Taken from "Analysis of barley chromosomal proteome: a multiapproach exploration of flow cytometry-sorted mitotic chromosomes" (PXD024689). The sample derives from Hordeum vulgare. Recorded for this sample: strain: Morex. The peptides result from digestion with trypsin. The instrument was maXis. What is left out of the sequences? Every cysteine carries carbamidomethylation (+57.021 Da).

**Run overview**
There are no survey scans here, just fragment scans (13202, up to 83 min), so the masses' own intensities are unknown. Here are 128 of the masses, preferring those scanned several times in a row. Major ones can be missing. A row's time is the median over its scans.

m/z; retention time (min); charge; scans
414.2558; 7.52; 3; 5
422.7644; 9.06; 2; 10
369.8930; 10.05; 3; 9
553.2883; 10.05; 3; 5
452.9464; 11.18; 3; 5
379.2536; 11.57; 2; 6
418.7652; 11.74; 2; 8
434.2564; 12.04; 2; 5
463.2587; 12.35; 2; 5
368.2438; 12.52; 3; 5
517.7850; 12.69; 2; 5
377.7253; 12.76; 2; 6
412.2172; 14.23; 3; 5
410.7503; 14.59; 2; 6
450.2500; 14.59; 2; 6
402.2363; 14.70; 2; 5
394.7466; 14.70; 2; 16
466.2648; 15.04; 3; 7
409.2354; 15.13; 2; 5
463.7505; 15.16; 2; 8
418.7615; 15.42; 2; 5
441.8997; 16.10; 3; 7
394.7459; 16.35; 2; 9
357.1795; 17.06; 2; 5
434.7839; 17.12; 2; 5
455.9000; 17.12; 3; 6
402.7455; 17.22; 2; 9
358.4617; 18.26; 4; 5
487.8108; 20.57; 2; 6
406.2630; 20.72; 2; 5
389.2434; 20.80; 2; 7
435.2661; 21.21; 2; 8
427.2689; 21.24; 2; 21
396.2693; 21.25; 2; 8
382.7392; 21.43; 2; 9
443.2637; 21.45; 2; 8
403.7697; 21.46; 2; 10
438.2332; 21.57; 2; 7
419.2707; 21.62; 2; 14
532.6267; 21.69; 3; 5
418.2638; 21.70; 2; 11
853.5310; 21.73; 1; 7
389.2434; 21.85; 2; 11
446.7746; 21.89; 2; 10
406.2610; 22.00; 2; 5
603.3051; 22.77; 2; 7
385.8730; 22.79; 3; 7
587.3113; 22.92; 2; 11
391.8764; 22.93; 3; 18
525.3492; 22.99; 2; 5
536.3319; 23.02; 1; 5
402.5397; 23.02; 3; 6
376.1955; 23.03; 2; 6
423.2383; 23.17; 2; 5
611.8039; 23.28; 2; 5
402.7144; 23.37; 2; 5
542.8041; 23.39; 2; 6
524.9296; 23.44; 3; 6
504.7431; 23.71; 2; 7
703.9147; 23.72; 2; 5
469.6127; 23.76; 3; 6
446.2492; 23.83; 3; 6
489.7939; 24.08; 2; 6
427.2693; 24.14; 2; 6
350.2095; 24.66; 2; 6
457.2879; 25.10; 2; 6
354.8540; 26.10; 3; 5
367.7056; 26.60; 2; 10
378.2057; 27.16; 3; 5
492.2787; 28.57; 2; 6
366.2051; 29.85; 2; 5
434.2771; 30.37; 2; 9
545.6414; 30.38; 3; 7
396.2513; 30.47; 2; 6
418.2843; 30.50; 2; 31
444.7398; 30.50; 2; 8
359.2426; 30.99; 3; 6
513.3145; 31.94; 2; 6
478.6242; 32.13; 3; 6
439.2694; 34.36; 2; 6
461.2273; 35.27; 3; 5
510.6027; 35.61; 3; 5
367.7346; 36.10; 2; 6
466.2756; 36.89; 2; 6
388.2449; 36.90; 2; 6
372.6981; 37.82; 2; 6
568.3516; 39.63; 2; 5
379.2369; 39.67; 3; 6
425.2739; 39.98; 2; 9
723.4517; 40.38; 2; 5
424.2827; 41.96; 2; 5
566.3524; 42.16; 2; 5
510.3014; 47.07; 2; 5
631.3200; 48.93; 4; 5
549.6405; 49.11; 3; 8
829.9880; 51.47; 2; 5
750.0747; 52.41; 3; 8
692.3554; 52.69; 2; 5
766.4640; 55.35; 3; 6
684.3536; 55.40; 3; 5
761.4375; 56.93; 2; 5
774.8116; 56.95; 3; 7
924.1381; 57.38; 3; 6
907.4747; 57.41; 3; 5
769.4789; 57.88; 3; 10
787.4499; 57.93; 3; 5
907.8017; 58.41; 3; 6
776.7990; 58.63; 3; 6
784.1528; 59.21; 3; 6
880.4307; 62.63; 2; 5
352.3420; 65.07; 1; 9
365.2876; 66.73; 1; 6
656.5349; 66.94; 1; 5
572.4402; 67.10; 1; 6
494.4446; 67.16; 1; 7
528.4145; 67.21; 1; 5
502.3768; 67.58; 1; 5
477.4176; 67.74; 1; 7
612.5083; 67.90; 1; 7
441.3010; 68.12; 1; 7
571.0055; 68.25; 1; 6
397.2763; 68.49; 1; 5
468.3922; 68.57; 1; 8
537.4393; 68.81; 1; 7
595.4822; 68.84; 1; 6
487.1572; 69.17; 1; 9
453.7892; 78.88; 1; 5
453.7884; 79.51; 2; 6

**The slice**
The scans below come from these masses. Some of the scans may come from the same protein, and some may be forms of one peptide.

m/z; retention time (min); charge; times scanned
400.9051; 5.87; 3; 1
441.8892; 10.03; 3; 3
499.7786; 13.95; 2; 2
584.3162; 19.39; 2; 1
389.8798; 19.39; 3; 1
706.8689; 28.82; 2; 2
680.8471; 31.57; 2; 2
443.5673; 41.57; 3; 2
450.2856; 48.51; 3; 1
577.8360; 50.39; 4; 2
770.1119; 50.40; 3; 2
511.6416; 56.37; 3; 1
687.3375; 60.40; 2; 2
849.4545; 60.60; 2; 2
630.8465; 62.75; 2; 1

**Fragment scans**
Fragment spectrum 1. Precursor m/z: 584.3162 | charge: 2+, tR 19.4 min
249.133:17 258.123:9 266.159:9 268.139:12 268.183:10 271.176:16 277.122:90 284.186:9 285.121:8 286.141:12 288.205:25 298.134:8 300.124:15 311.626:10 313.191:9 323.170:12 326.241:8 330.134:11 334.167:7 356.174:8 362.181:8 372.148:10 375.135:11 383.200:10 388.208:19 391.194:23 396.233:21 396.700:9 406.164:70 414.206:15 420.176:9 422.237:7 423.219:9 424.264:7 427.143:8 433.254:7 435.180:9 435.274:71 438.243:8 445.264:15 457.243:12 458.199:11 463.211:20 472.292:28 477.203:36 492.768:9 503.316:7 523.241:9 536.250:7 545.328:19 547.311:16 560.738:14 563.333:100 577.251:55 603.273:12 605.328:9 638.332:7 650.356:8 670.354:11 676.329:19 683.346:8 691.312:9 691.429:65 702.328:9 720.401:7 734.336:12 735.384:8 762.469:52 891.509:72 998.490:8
Marked peaks: 563.33 -> y4 | 277.12 -> b2 | 891.51 -> y7 | 435.27 -> y3 | 406.16 -> b3 | 691.43 -> y5 | 762.47 -> y6 | 477.20 -> b4 | 288.21 -> y2 | 271.18 -> y2-17 | 457.24 -> int EAKQ | 330.13 -> int EEA
Putative peptide: FEEAKQFIR - 0.99
Source protein: Alpha-1,4 glucan phosphorylase (LOC123444877, A0A8I6X2K4)

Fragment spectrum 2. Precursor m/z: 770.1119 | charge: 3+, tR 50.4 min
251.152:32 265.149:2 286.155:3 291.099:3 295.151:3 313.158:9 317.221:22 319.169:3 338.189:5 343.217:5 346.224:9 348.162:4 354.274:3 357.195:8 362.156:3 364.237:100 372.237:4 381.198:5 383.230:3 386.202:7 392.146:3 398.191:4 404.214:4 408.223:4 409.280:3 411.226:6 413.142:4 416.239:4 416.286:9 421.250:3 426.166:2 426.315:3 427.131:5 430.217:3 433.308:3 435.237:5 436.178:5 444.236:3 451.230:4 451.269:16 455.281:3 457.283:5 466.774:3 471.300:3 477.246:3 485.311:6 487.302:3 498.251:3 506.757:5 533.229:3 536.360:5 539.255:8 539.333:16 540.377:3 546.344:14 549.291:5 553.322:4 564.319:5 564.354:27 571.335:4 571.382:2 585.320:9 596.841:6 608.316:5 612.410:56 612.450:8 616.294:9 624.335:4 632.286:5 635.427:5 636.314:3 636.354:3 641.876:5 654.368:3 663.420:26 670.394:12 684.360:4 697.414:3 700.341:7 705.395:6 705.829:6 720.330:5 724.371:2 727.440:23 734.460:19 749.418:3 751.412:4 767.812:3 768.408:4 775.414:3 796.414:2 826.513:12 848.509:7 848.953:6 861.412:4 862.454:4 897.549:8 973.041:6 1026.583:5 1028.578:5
Marked peaks: 364.24 -> b3 | 612.41 -> y6 | 251.15 -> b2 | 564.35 -> b5 | 663.42 -> b6 | 727.44 -> y7 | 317.22 -> y3 | 734.46 -> b7 | 451.27 -> b4 | 546.34 -> b5-18 | 826.51 -> y8 | 416.29 -> y4 | 585.32 -> b11^2 | 346.22 -> b3-18 | 897.55 -> y9 | 848.51 -> b8 | 848.95 -> b16^2 | 973.04 -> y19^2 | 411.23 -> int VDPV | 536.36 -> a5 | 635.43 -> a6 | 641.88 -> b12^2 | 1026.58 -> y10 | 435.24 -> int PSHL | 416.24 -> b8-17^2 | 451.23 -> int HLEA
Putative peptide: IHLSLVANPSHLEAVDPVVIGK - 0.99
Source protein: 2-oxoglutarate dehydrogenase, mitochondrial (LOC123424572, A0A8I6WGG3)

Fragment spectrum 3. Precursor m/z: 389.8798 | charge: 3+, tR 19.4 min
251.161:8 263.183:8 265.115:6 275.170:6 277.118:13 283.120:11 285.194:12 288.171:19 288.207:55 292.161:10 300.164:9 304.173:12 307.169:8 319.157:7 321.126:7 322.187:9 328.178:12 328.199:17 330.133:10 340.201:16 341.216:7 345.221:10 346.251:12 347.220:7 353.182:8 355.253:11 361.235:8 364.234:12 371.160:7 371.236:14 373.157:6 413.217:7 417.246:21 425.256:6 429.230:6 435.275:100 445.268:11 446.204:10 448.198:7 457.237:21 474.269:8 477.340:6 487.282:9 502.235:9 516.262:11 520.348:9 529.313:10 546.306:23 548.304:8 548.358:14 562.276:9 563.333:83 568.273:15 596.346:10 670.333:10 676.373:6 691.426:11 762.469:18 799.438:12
Same neutral mass as scan 1, in a different charge state and at about the same time. The peaks in common include scan 1's b2, y2, y3, y4, y5 and y6.
Marked peaks: 435.28 -> y3 | 563.33 -> y4 | 288.21 -> y2 | 546.31 -> y4-17 | 762.47 -> y6 | 328.20 -> int AKQ | 277.12 -> b2 | 691.43 -> y5 | 330.13 -> int EEA
Putative peptide: FEEAKQFIR - 0.99
Source protein: Alpha-1,4 glucan phosphorylase (LOC123444877, A0A8I6X2K4)

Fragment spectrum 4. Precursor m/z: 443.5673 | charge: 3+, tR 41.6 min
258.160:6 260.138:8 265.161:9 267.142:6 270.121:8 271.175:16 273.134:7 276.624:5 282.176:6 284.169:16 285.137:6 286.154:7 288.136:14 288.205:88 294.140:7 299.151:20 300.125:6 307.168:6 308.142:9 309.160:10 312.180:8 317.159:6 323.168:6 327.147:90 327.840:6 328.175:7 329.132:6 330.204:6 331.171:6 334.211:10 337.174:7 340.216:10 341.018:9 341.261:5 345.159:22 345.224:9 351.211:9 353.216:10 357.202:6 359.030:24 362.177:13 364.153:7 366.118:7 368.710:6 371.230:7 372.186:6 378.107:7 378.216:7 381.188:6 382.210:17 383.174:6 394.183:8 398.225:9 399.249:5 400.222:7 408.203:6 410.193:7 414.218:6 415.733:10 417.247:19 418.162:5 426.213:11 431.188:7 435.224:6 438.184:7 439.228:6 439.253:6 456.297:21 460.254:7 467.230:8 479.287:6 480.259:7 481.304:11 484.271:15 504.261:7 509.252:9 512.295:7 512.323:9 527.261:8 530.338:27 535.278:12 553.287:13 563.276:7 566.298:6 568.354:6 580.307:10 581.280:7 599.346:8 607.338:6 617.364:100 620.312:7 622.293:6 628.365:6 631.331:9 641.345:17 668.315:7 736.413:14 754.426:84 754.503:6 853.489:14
Marked peaks: 617.36 -> y5 | 327.15 -> int GTW-18 | 288.21 -> y2 | 754.43 -> y6 | 530.34 -> y4 | 345.16 -> int GTW | 417.25 -> y3 | 271.18 -> y2-17 | 853.49 -> y7 | 736.41 -> y6-18 | 512.32 -> y4-18 | 599.35 -> y5-18 | 467.23 -> int HSIE | 400.22 -> y3-17 | 368.71 -> y6-18^2
Putative peptide: MGTWVHSIELR - 0.99
Source protein: Large ribosomal subunit protein uL2m (F2D2C0)

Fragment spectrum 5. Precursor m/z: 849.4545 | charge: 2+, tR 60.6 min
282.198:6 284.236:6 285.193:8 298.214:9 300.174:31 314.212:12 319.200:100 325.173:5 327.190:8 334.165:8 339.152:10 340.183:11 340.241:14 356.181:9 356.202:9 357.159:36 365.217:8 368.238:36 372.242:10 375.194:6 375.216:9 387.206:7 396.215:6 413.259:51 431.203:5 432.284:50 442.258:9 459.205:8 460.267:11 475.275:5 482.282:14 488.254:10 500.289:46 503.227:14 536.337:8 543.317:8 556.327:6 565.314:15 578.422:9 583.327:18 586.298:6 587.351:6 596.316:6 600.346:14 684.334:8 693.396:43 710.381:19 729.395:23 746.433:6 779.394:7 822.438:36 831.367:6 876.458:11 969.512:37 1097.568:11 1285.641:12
Marked peaks: 319.20 -> y3 | 413.26 -> b3 | 432.28 -> y4 | 500.29 -> b4 | 693.40 -> y6 | 969.51 -> y8 | 822.44 -> y7 | 300.17 -> int IW | 729.40 -> b6 | 583.33 -> b5-18 | 482.28 -> b4-18 | 503.23 -> int WSTQ | 1285.64 -> y11 | 876.46 -> b7 | 1097.57 -> y9 | 488.25 -> int IWST | 387.21 -> int IWS
Putative peptide: LIWSTQFENFLATK - 0.99
Source protein: 2-oxoglutarate dehydrogenase, mitochondrial (LOC123424572, A0A8I6WGG3)

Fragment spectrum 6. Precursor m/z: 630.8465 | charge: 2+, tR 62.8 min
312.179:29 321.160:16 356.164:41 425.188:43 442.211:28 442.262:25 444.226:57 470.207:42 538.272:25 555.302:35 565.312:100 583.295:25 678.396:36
Marked peaks: 565.31 -> y5 | 470.21 -> b4 | 356.16 -> b3 | 678.40 -> y6 | 555.30 -> a5 | 442.21 -> a4 | 583.30 -> b5 | 321.16 -> y2-17
Putative peptide: (pyro)-QLMNILGAVYR - 0.90
Source protein: Alpha-1,4 glucan phosphorylase (LOC123444877, A0A8I6X2K4)

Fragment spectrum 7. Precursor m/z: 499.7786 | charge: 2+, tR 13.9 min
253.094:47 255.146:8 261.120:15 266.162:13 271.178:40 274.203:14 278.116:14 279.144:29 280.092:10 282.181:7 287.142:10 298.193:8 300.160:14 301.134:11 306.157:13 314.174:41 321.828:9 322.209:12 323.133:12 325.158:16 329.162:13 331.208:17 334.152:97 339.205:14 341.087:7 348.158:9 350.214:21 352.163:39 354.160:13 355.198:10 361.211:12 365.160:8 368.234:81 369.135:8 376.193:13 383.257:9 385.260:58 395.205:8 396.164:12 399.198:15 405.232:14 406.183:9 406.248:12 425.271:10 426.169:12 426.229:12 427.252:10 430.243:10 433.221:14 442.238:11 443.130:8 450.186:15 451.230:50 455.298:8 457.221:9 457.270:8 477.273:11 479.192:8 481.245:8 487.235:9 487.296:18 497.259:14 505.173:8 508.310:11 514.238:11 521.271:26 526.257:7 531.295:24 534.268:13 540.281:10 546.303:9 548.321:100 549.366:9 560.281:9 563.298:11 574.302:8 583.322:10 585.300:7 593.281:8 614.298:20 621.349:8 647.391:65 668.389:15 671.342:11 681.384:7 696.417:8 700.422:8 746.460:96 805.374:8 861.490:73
Marked peaks: 548.32 -> y4 | 334.15 -> b3-18 | 746.46 -> y6 | 368.23 -> y3-17 | 861.49 -> y7 | 647.39 -> y5 | 385.26 -> y3 | 451.23 -> b4 | 253.09 -> b2 | 314.17 -> int DVV | 271.18 -> y2-17 | 352.16 -> b3 | 531.30 -> y4-17 | 614.30 -> b5 | 433.22 -> b4-18
Putative peptide: HDVVYPIR - 0.99
Source protein: Alpha-1,4 glucan phosphorylase (LOC123444877, A0A8I6X2K4)

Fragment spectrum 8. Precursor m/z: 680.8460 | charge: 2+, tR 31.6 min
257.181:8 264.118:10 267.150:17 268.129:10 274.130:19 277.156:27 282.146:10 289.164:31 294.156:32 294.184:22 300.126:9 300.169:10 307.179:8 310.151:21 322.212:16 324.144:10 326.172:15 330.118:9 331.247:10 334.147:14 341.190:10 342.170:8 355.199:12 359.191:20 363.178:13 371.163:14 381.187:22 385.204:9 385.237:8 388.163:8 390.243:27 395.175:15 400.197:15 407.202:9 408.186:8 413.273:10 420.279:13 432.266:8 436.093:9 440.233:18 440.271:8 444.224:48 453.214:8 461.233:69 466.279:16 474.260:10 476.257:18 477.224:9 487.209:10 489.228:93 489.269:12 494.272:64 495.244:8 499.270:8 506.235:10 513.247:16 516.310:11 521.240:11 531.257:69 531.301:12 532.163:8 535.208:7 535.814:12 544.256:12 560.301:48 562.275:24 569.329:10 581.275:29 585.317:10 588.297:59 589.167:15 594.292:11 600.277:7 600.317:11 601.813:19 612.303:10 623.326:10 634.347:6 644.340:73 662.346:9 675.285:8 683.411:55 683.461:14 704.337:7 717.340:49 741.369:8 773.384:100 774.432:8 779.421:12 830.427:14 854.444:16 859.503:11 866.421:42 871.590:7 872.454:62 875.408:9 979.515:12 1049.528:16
Marked peaks: 773.38 -> y7 | 489.23 -> b4 | 644.34 -> y6 | 461.23 -> a4 | 531.26 -> y5 | 872.45 -> y8 | 588.30 -> b5 | 717.34 -> b6 | 444.22 -> y4 | 560.30 -> a5 | 294.16 -> int GHV | 267.15 -> a2 | 513.25 -> y5-18 | 854.44 -> y8-18 | 830.43 -> b7
Putative peptide: FFGHVEISPDGR - 0.90
Source protein: Alpha-1,4 glucan phosphorylase (LOC123444877, A0A8I6X2K4)

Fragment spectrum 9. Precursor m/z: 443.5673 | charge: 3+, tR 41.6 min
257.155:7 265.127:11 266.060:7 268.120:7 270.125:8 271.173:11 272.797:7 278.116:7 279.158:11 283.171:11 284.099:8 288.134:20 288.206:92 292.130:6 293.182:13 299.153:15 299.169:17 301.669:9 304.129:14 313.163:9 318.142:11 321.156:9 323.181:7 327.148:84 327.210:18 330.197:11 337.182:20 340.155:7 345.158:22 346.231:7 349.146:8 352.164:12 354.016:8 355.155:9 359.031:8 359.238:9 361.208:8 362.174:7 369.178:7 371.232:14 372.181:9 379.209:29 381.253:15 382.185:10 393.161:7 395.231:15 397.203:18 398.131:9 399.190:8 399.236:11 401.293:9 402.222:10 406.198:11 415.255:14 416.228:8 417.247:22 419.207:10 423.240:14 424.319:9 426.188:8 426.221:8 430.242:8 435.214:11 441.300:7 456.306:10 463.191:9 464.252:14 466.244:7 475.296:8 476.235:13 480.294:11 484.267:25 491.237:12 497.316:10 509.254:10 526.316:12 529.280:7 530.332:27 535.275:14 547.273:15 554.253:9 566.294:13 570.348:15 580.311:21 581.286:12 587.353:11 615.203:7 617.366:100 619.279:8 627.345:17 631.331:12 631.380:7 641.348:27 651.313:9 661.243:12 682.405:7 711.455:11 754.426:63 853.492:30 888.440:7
Same precursor as scan 4 and at about the same time. The peaks in common include scan 4's y2, y3, y4, y5, y6 and y7.
Marked peaks: 617.37 -> y5 | 288.21 -> y2 | 327.15 -> int GTW-18 | 754.43 -> y6 | 853.49 -> y7 | 530.33 -> y4 | 417.25 -> y3 | 345.16 -> int GTW | 399.24 -> y3-18 | 257.16 -> y4-17^2
Putative peptide: MGTWVHSIELR - 0.99
Source protein: Large ribosomal subunit protein uL2m (F2D2C0)

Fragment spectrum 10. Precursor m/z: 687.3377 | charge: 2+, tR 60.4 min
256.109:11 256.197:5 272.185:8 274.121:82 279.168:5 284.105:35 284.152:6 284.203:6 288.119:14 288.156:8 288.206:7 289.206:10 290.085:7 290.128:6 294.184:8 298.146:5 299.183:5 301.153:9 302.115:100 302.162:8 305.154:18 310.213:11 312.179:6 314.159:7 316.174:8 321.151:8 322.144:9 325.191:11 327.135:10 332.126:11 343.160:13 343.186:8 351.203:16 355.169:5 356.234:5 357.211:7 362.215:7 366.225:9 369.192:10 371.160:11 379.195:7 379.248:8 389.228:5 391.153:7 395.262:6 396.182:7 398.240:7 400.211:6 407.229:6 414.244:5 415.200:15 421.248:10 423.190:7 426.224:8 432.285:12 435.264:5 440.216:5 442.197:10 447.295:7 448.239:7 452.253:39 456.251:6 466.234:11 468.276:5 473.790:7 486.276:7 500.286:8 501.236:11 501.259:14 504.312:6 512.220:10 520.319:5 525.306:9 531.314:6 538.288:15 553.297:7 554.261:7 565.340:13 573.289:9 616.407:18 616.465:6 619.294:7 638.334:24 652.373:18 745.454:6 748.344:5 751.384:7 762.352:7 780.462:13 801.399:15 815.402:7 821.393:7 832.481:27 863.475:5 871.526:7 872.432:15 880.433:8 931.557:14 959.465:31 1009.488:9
Marked peaks: 302.12 -> b2 | 274.12 -> a2 | 452.25 -> y4 | 284.11 -> b2-18 | 959.47 -> y8 | 638.33 -> y5 | 351.20 -> y3 | 872.43 -> y7 | 415.20 -> b3 | 801.40 -> y6 | 322.14 -> int SAY | 294.18 -> y2
Putative peptide: DWLSAYWTGFK - 0.99
Source protein: 2-oxoglutarate dehydrogenase, mitochondrial (LOC123424572, A0A8I6WGG3)

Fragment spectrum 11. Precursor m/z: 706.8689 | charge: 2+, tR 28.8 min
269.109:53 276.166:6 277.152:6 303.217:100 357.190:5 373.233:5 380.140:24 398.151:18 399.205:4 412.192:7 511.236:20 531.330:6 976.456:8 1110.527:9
Marked peaks: 303.22 -> y2 | 269.11 -> b2 | 380.14 -> b3-18 | 511.24 -> b4 | 398.15 -> b3 | 1110.53 -> b9 | 531.33 -> y4
Putative peptide: HMEIIEEIDKR - 0.99
Source protein: Alpha-1,4 glucan phosphorylase (LOC123444877, A0A8I6X2K4)

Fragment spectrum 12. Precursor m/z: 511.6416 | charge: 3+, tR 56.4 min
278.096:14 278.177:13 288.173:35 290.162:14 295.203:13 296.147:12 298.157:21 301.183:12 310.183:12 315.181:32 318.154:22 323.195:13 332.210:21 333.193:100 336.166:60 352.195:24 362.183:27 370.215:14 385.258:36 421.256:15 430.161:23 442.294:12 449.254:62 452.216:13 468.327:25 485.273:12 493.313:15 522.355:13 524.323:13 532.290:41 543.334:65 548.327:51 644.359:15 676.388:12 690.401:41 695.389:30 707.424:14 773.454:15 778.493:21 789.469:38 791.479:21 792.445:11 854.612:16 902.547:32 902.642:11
Marked peaks: 333.19 -> y2 | 543.33 -> y4 | 449.25 -> int PTHL | 336.17 -> int PTH | 690.40 -> y5 | 532.29 -> int PVPTH | 789.47 -> y6 | 315.18 -> y2-18 | 902.55 -> y7 | 695.39 -> int PTHLVF
Putative peptide: VPVPTHLVFPIWK - 0.90
Source protein: Growth-regulating factor (LOC123426113, A0A8I6X839)

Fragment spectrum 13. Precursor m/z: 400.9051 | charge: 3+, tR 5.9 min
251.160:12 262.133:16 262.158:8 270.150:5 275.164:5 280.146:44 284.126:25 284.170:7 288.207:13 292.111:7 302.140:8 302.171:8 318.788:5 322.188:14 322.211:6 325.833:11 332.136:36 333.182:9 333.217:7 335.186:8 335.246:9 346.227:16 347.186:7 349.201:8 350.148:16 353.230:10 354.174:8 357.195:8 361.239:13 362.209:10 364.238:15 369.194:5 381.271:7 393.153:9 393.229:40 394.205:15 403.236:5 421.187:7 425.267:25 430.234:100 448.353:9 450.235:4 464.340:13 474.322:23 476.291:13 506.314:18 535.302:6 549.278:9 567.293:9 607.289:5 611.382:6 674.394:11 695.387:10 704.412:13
Marked peaks: 430.23 -> y4 | 280.15 -> b3 | 393.23 -> b4 | 284.13 -> int PDA | 506.31 -> b5 | 350.15 -> int HPD | 262.13 -> b3-18 | 364.24 -> int HLL | 322.19 -> int AHL | 695.39 -> y6 | 333.18 -> y3 | 549.28 -> y5-18 | 567.29 -> y5 | 421.19 -> int HPDA
Putative peptide: AAHLLKHPDAK - 0.90
Source protein: Predicted protein (LOC123448864, F2D643)

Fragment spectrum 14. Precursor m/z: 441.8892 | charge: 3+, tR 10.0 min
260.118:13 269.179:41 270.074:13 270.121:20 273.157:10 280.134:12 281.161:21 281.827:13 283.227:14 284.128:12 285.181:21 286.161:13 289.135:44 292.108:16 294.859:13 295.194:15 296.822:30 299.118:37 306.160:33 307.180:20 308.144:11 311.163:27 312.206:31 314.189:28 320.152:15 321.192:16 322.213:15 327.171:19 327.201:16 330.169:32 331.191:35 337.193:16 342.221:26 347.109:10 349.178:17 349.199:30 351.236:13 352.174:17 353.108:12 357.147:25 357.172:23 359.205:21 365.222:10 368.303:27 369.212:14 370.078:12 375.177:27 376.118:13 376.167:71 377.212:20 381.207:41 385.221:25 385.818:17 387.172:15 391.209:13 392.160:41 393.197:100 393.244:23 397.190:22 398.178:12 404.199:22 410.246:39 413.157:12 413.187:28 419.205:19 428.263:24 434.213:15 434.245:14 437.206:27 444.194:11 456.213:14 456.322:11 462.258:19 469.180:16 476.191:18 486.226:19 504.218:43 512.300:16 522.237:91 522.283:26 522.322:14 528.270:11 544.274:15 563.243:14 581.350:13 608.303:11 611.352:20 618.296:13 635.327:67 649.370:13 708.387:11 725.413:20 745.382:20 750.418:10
Marked peaks: 393.20 -> y3 | 522.24 -> y4 | 376.17 -> y3-17 | 635.33 -> y5 | 289.14 -> y2-17 | 504.22 -> b4 | 306.16 -> y2 | 330.17 -> int IES | 375.18 -> b3 | 618.30 -> y5-17
Putative peptide: KDMEGKIESMR - 0.95
Source protein: Alpha-1,4 glucan phosphorylase (LOC123444877, A0A8I6X2K4)

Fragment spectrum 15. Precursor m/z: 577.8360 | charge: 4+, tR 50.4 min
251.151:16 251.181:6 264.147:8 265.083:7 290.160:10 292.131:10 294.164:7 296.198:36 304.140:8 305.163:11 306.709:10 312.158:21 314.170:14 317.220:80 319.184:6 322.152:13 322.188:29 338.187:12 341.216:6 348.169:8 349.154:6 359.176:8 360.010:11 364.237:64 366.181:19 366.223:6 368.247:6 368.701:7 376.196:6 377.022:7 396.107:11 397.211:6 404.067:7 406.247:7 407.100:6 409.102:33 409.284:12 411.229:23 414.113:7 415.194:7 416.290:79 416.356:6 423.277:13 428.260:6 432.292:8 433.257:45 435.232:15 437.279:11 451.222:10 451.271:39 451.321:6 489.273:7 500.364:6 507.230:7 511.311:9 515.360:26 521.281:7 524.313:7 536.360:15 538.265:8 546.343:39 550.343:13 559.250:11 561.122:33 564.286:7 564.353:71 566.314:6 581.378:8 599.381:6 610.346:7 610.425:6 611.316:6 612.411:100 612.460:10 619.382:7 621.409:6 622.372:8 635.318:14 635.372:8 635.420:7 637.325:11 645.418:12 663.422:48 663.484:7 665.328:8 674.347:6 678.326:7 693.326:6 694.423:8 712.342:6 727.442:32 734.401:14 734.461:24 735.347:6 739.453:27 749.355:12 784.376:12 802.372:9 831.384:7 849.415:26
Same neutral mass as scan 2, in a different charge state and at about the same time. Recurring here: that scan's b4, b5, b6, b7, y3, y4, y6 and y7.
Marked peaks: 612.41 -> y6 | 317.22 -> y3 | 416.29 -> y4 | 564.35 -> b5 | 364.24 -> b3 | 663.42 -> b6 | 433.26 -> b4-18 | 546.34 -> b5-18 | 451.27 -> b4 | 296.20 -> int PVV | 727.44 -> y7 | 515.36 -> y5 | 734.46 -> b7 | 411.23 -> int VDPV | 312.16 -> int VDP | 251.15 -> b2 | 536.36 -> a5 | 314.17 -> int LEA | 635.32 -> int PSHLEA | 322.15 -> int PSH | 423.28 -> a4 | 409.28 -> int PVVI | 338.19 -> int HLS | 645.42 -> b6-18 | 306.71 -> y6^2 | 304.14 -> int PSH-18 | 566.31 -> b16^3
Putative peptide: IHLSLVANPSHLEAVDPVVIGK - 0.99
Source protein: 2-oxoglutarate dehydrogenase, mitochondrial (LOC123424572, A0A8I6WGG3)

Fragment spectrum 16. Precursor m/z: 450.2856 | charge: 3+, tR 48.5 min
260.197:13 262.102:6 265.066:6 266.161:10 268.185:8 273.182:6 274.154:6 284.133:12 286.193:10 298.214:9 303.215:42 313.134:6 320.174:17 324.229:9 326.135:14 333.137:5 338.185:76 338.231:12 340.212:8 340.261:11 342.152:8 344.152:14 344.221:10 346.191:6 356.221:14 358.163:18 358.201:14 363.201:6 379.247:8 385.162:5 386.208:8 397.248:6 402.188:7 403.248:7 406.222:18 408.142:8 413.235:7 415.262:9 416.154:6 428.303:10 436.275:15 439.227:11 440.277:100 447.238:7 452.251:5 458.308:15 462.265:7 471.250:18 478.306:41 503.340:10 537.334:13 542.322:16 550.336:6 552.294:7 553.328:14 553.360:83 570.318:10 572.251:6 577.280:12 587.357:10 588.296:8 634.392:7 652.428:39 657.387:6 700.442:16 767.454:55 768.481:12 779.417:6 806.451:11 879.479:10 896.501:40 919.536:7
Marked peaks: 440.28 -> y3 | 553.36 -> y4 | 767.45 -> y6 | 303.22 -> y2 | 896.50 -> y7 | 652.43 -> y5 | 358.16 -> int LED | 471.25 -> int LLED | 553.33 -> y9-17^2 | 356.22 -> int LLE | 340.26 -> b3 | 879.48 -> y7-17 | 286.19 -> y2-17 | 379.25 -> int LHK
Putative peptide: LLLLEDVLHKR - 0.99
Source protein: Predicted protein (LOC123401568, F2D195)

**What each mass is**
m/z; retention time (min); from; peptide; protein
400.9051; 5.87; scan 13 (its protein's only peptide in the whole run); AAHLLKHPDAK; Predicted protein (F2D643) (rests on one peptide)
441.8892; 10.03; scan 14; KDMEGKIESMR; Alpha-1,4 glucan phosphorylase (A0A8I6X2K4)
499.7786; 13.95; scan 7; HDVVYPIR; Alpha-1,4 glucan phosphorylase (A0A8I6X2K4)
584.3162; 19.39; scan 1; FEEAKQFIR; Alpha-1,4 glucan phosphorylase (A0A8I6X2K4)
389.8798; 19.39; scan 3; FEEAKQFIR; Alpha-1,4 glucan phosphorylase (A0A8I6X2K4)
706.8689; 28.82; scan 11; HMEIIEEIDKR; Alpha-1,4 glucan phosphorylase (A0A8I6X2K4)
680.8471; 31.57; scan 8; FFGHVEISPDGR; Alpha-1,4 glucan phosphorylase (A0A8I6X2K4)
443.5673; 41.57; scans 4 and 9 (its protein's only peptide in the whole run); MGTWVHSIELR; Large ribosomal subunit protein uL2m (F2D2C0) (rests on one peptide)
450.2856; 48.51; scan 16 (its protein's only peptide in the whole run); LLLLEDVLHKR; Predicted protein (F2D195) (rests on one peptide)
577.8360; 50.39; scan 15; IHLSLVANPSHLEAVDPVVIGK; 2-oxoglutarate dehydrogenase, mitochondrial (A0A8I6WGG3)
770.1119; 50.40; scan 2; IHLSLVANPSHLEAVDPVVIGK; 2-oxoglutarate dehydrogenase, mitochondrial (A0A8I6WGG3)
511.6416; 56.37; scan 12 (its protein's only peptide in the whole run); VPVPTHLVFPIWK; Growth-regulating factor (A0A8I6X839) (rests on one peptide)
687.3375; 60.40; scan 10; DWLSAYWTGFK; 2-oxoglutarate dehydrogenase, mitochondrial (A0A8I6WGG3)
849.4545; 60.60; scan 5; LIWSTQFENFLATK; 2-oxoglutarate dehydrogenase, mitochondrial (A0A8I6WGG3)
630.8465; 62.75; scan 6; (pyro)-QLMNILGAVYR; Alpha-1,4 glucan phosphorylase (A0A8I6X2K4)

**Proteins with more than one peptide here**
- Scans 1, 3, 6, 7, 8, 11 and 14: 6 peptides of Alpha-1,4 glucan phosphorylase (LOC123444877, A0A8I6X2K4). These scans cover residues 188-207, 392-402, 412-422, 571-581 and 734-742 of its 832 residues.
- Scans 2, 5, 10 and 15: 3 peptides of 2-oxoglutarate dehydrogenase, mitochondrial (LOC123424572, A0A8I6WGG3). These scans cover residues 240-253, 353-374 and 569-579 of its 1018 residues.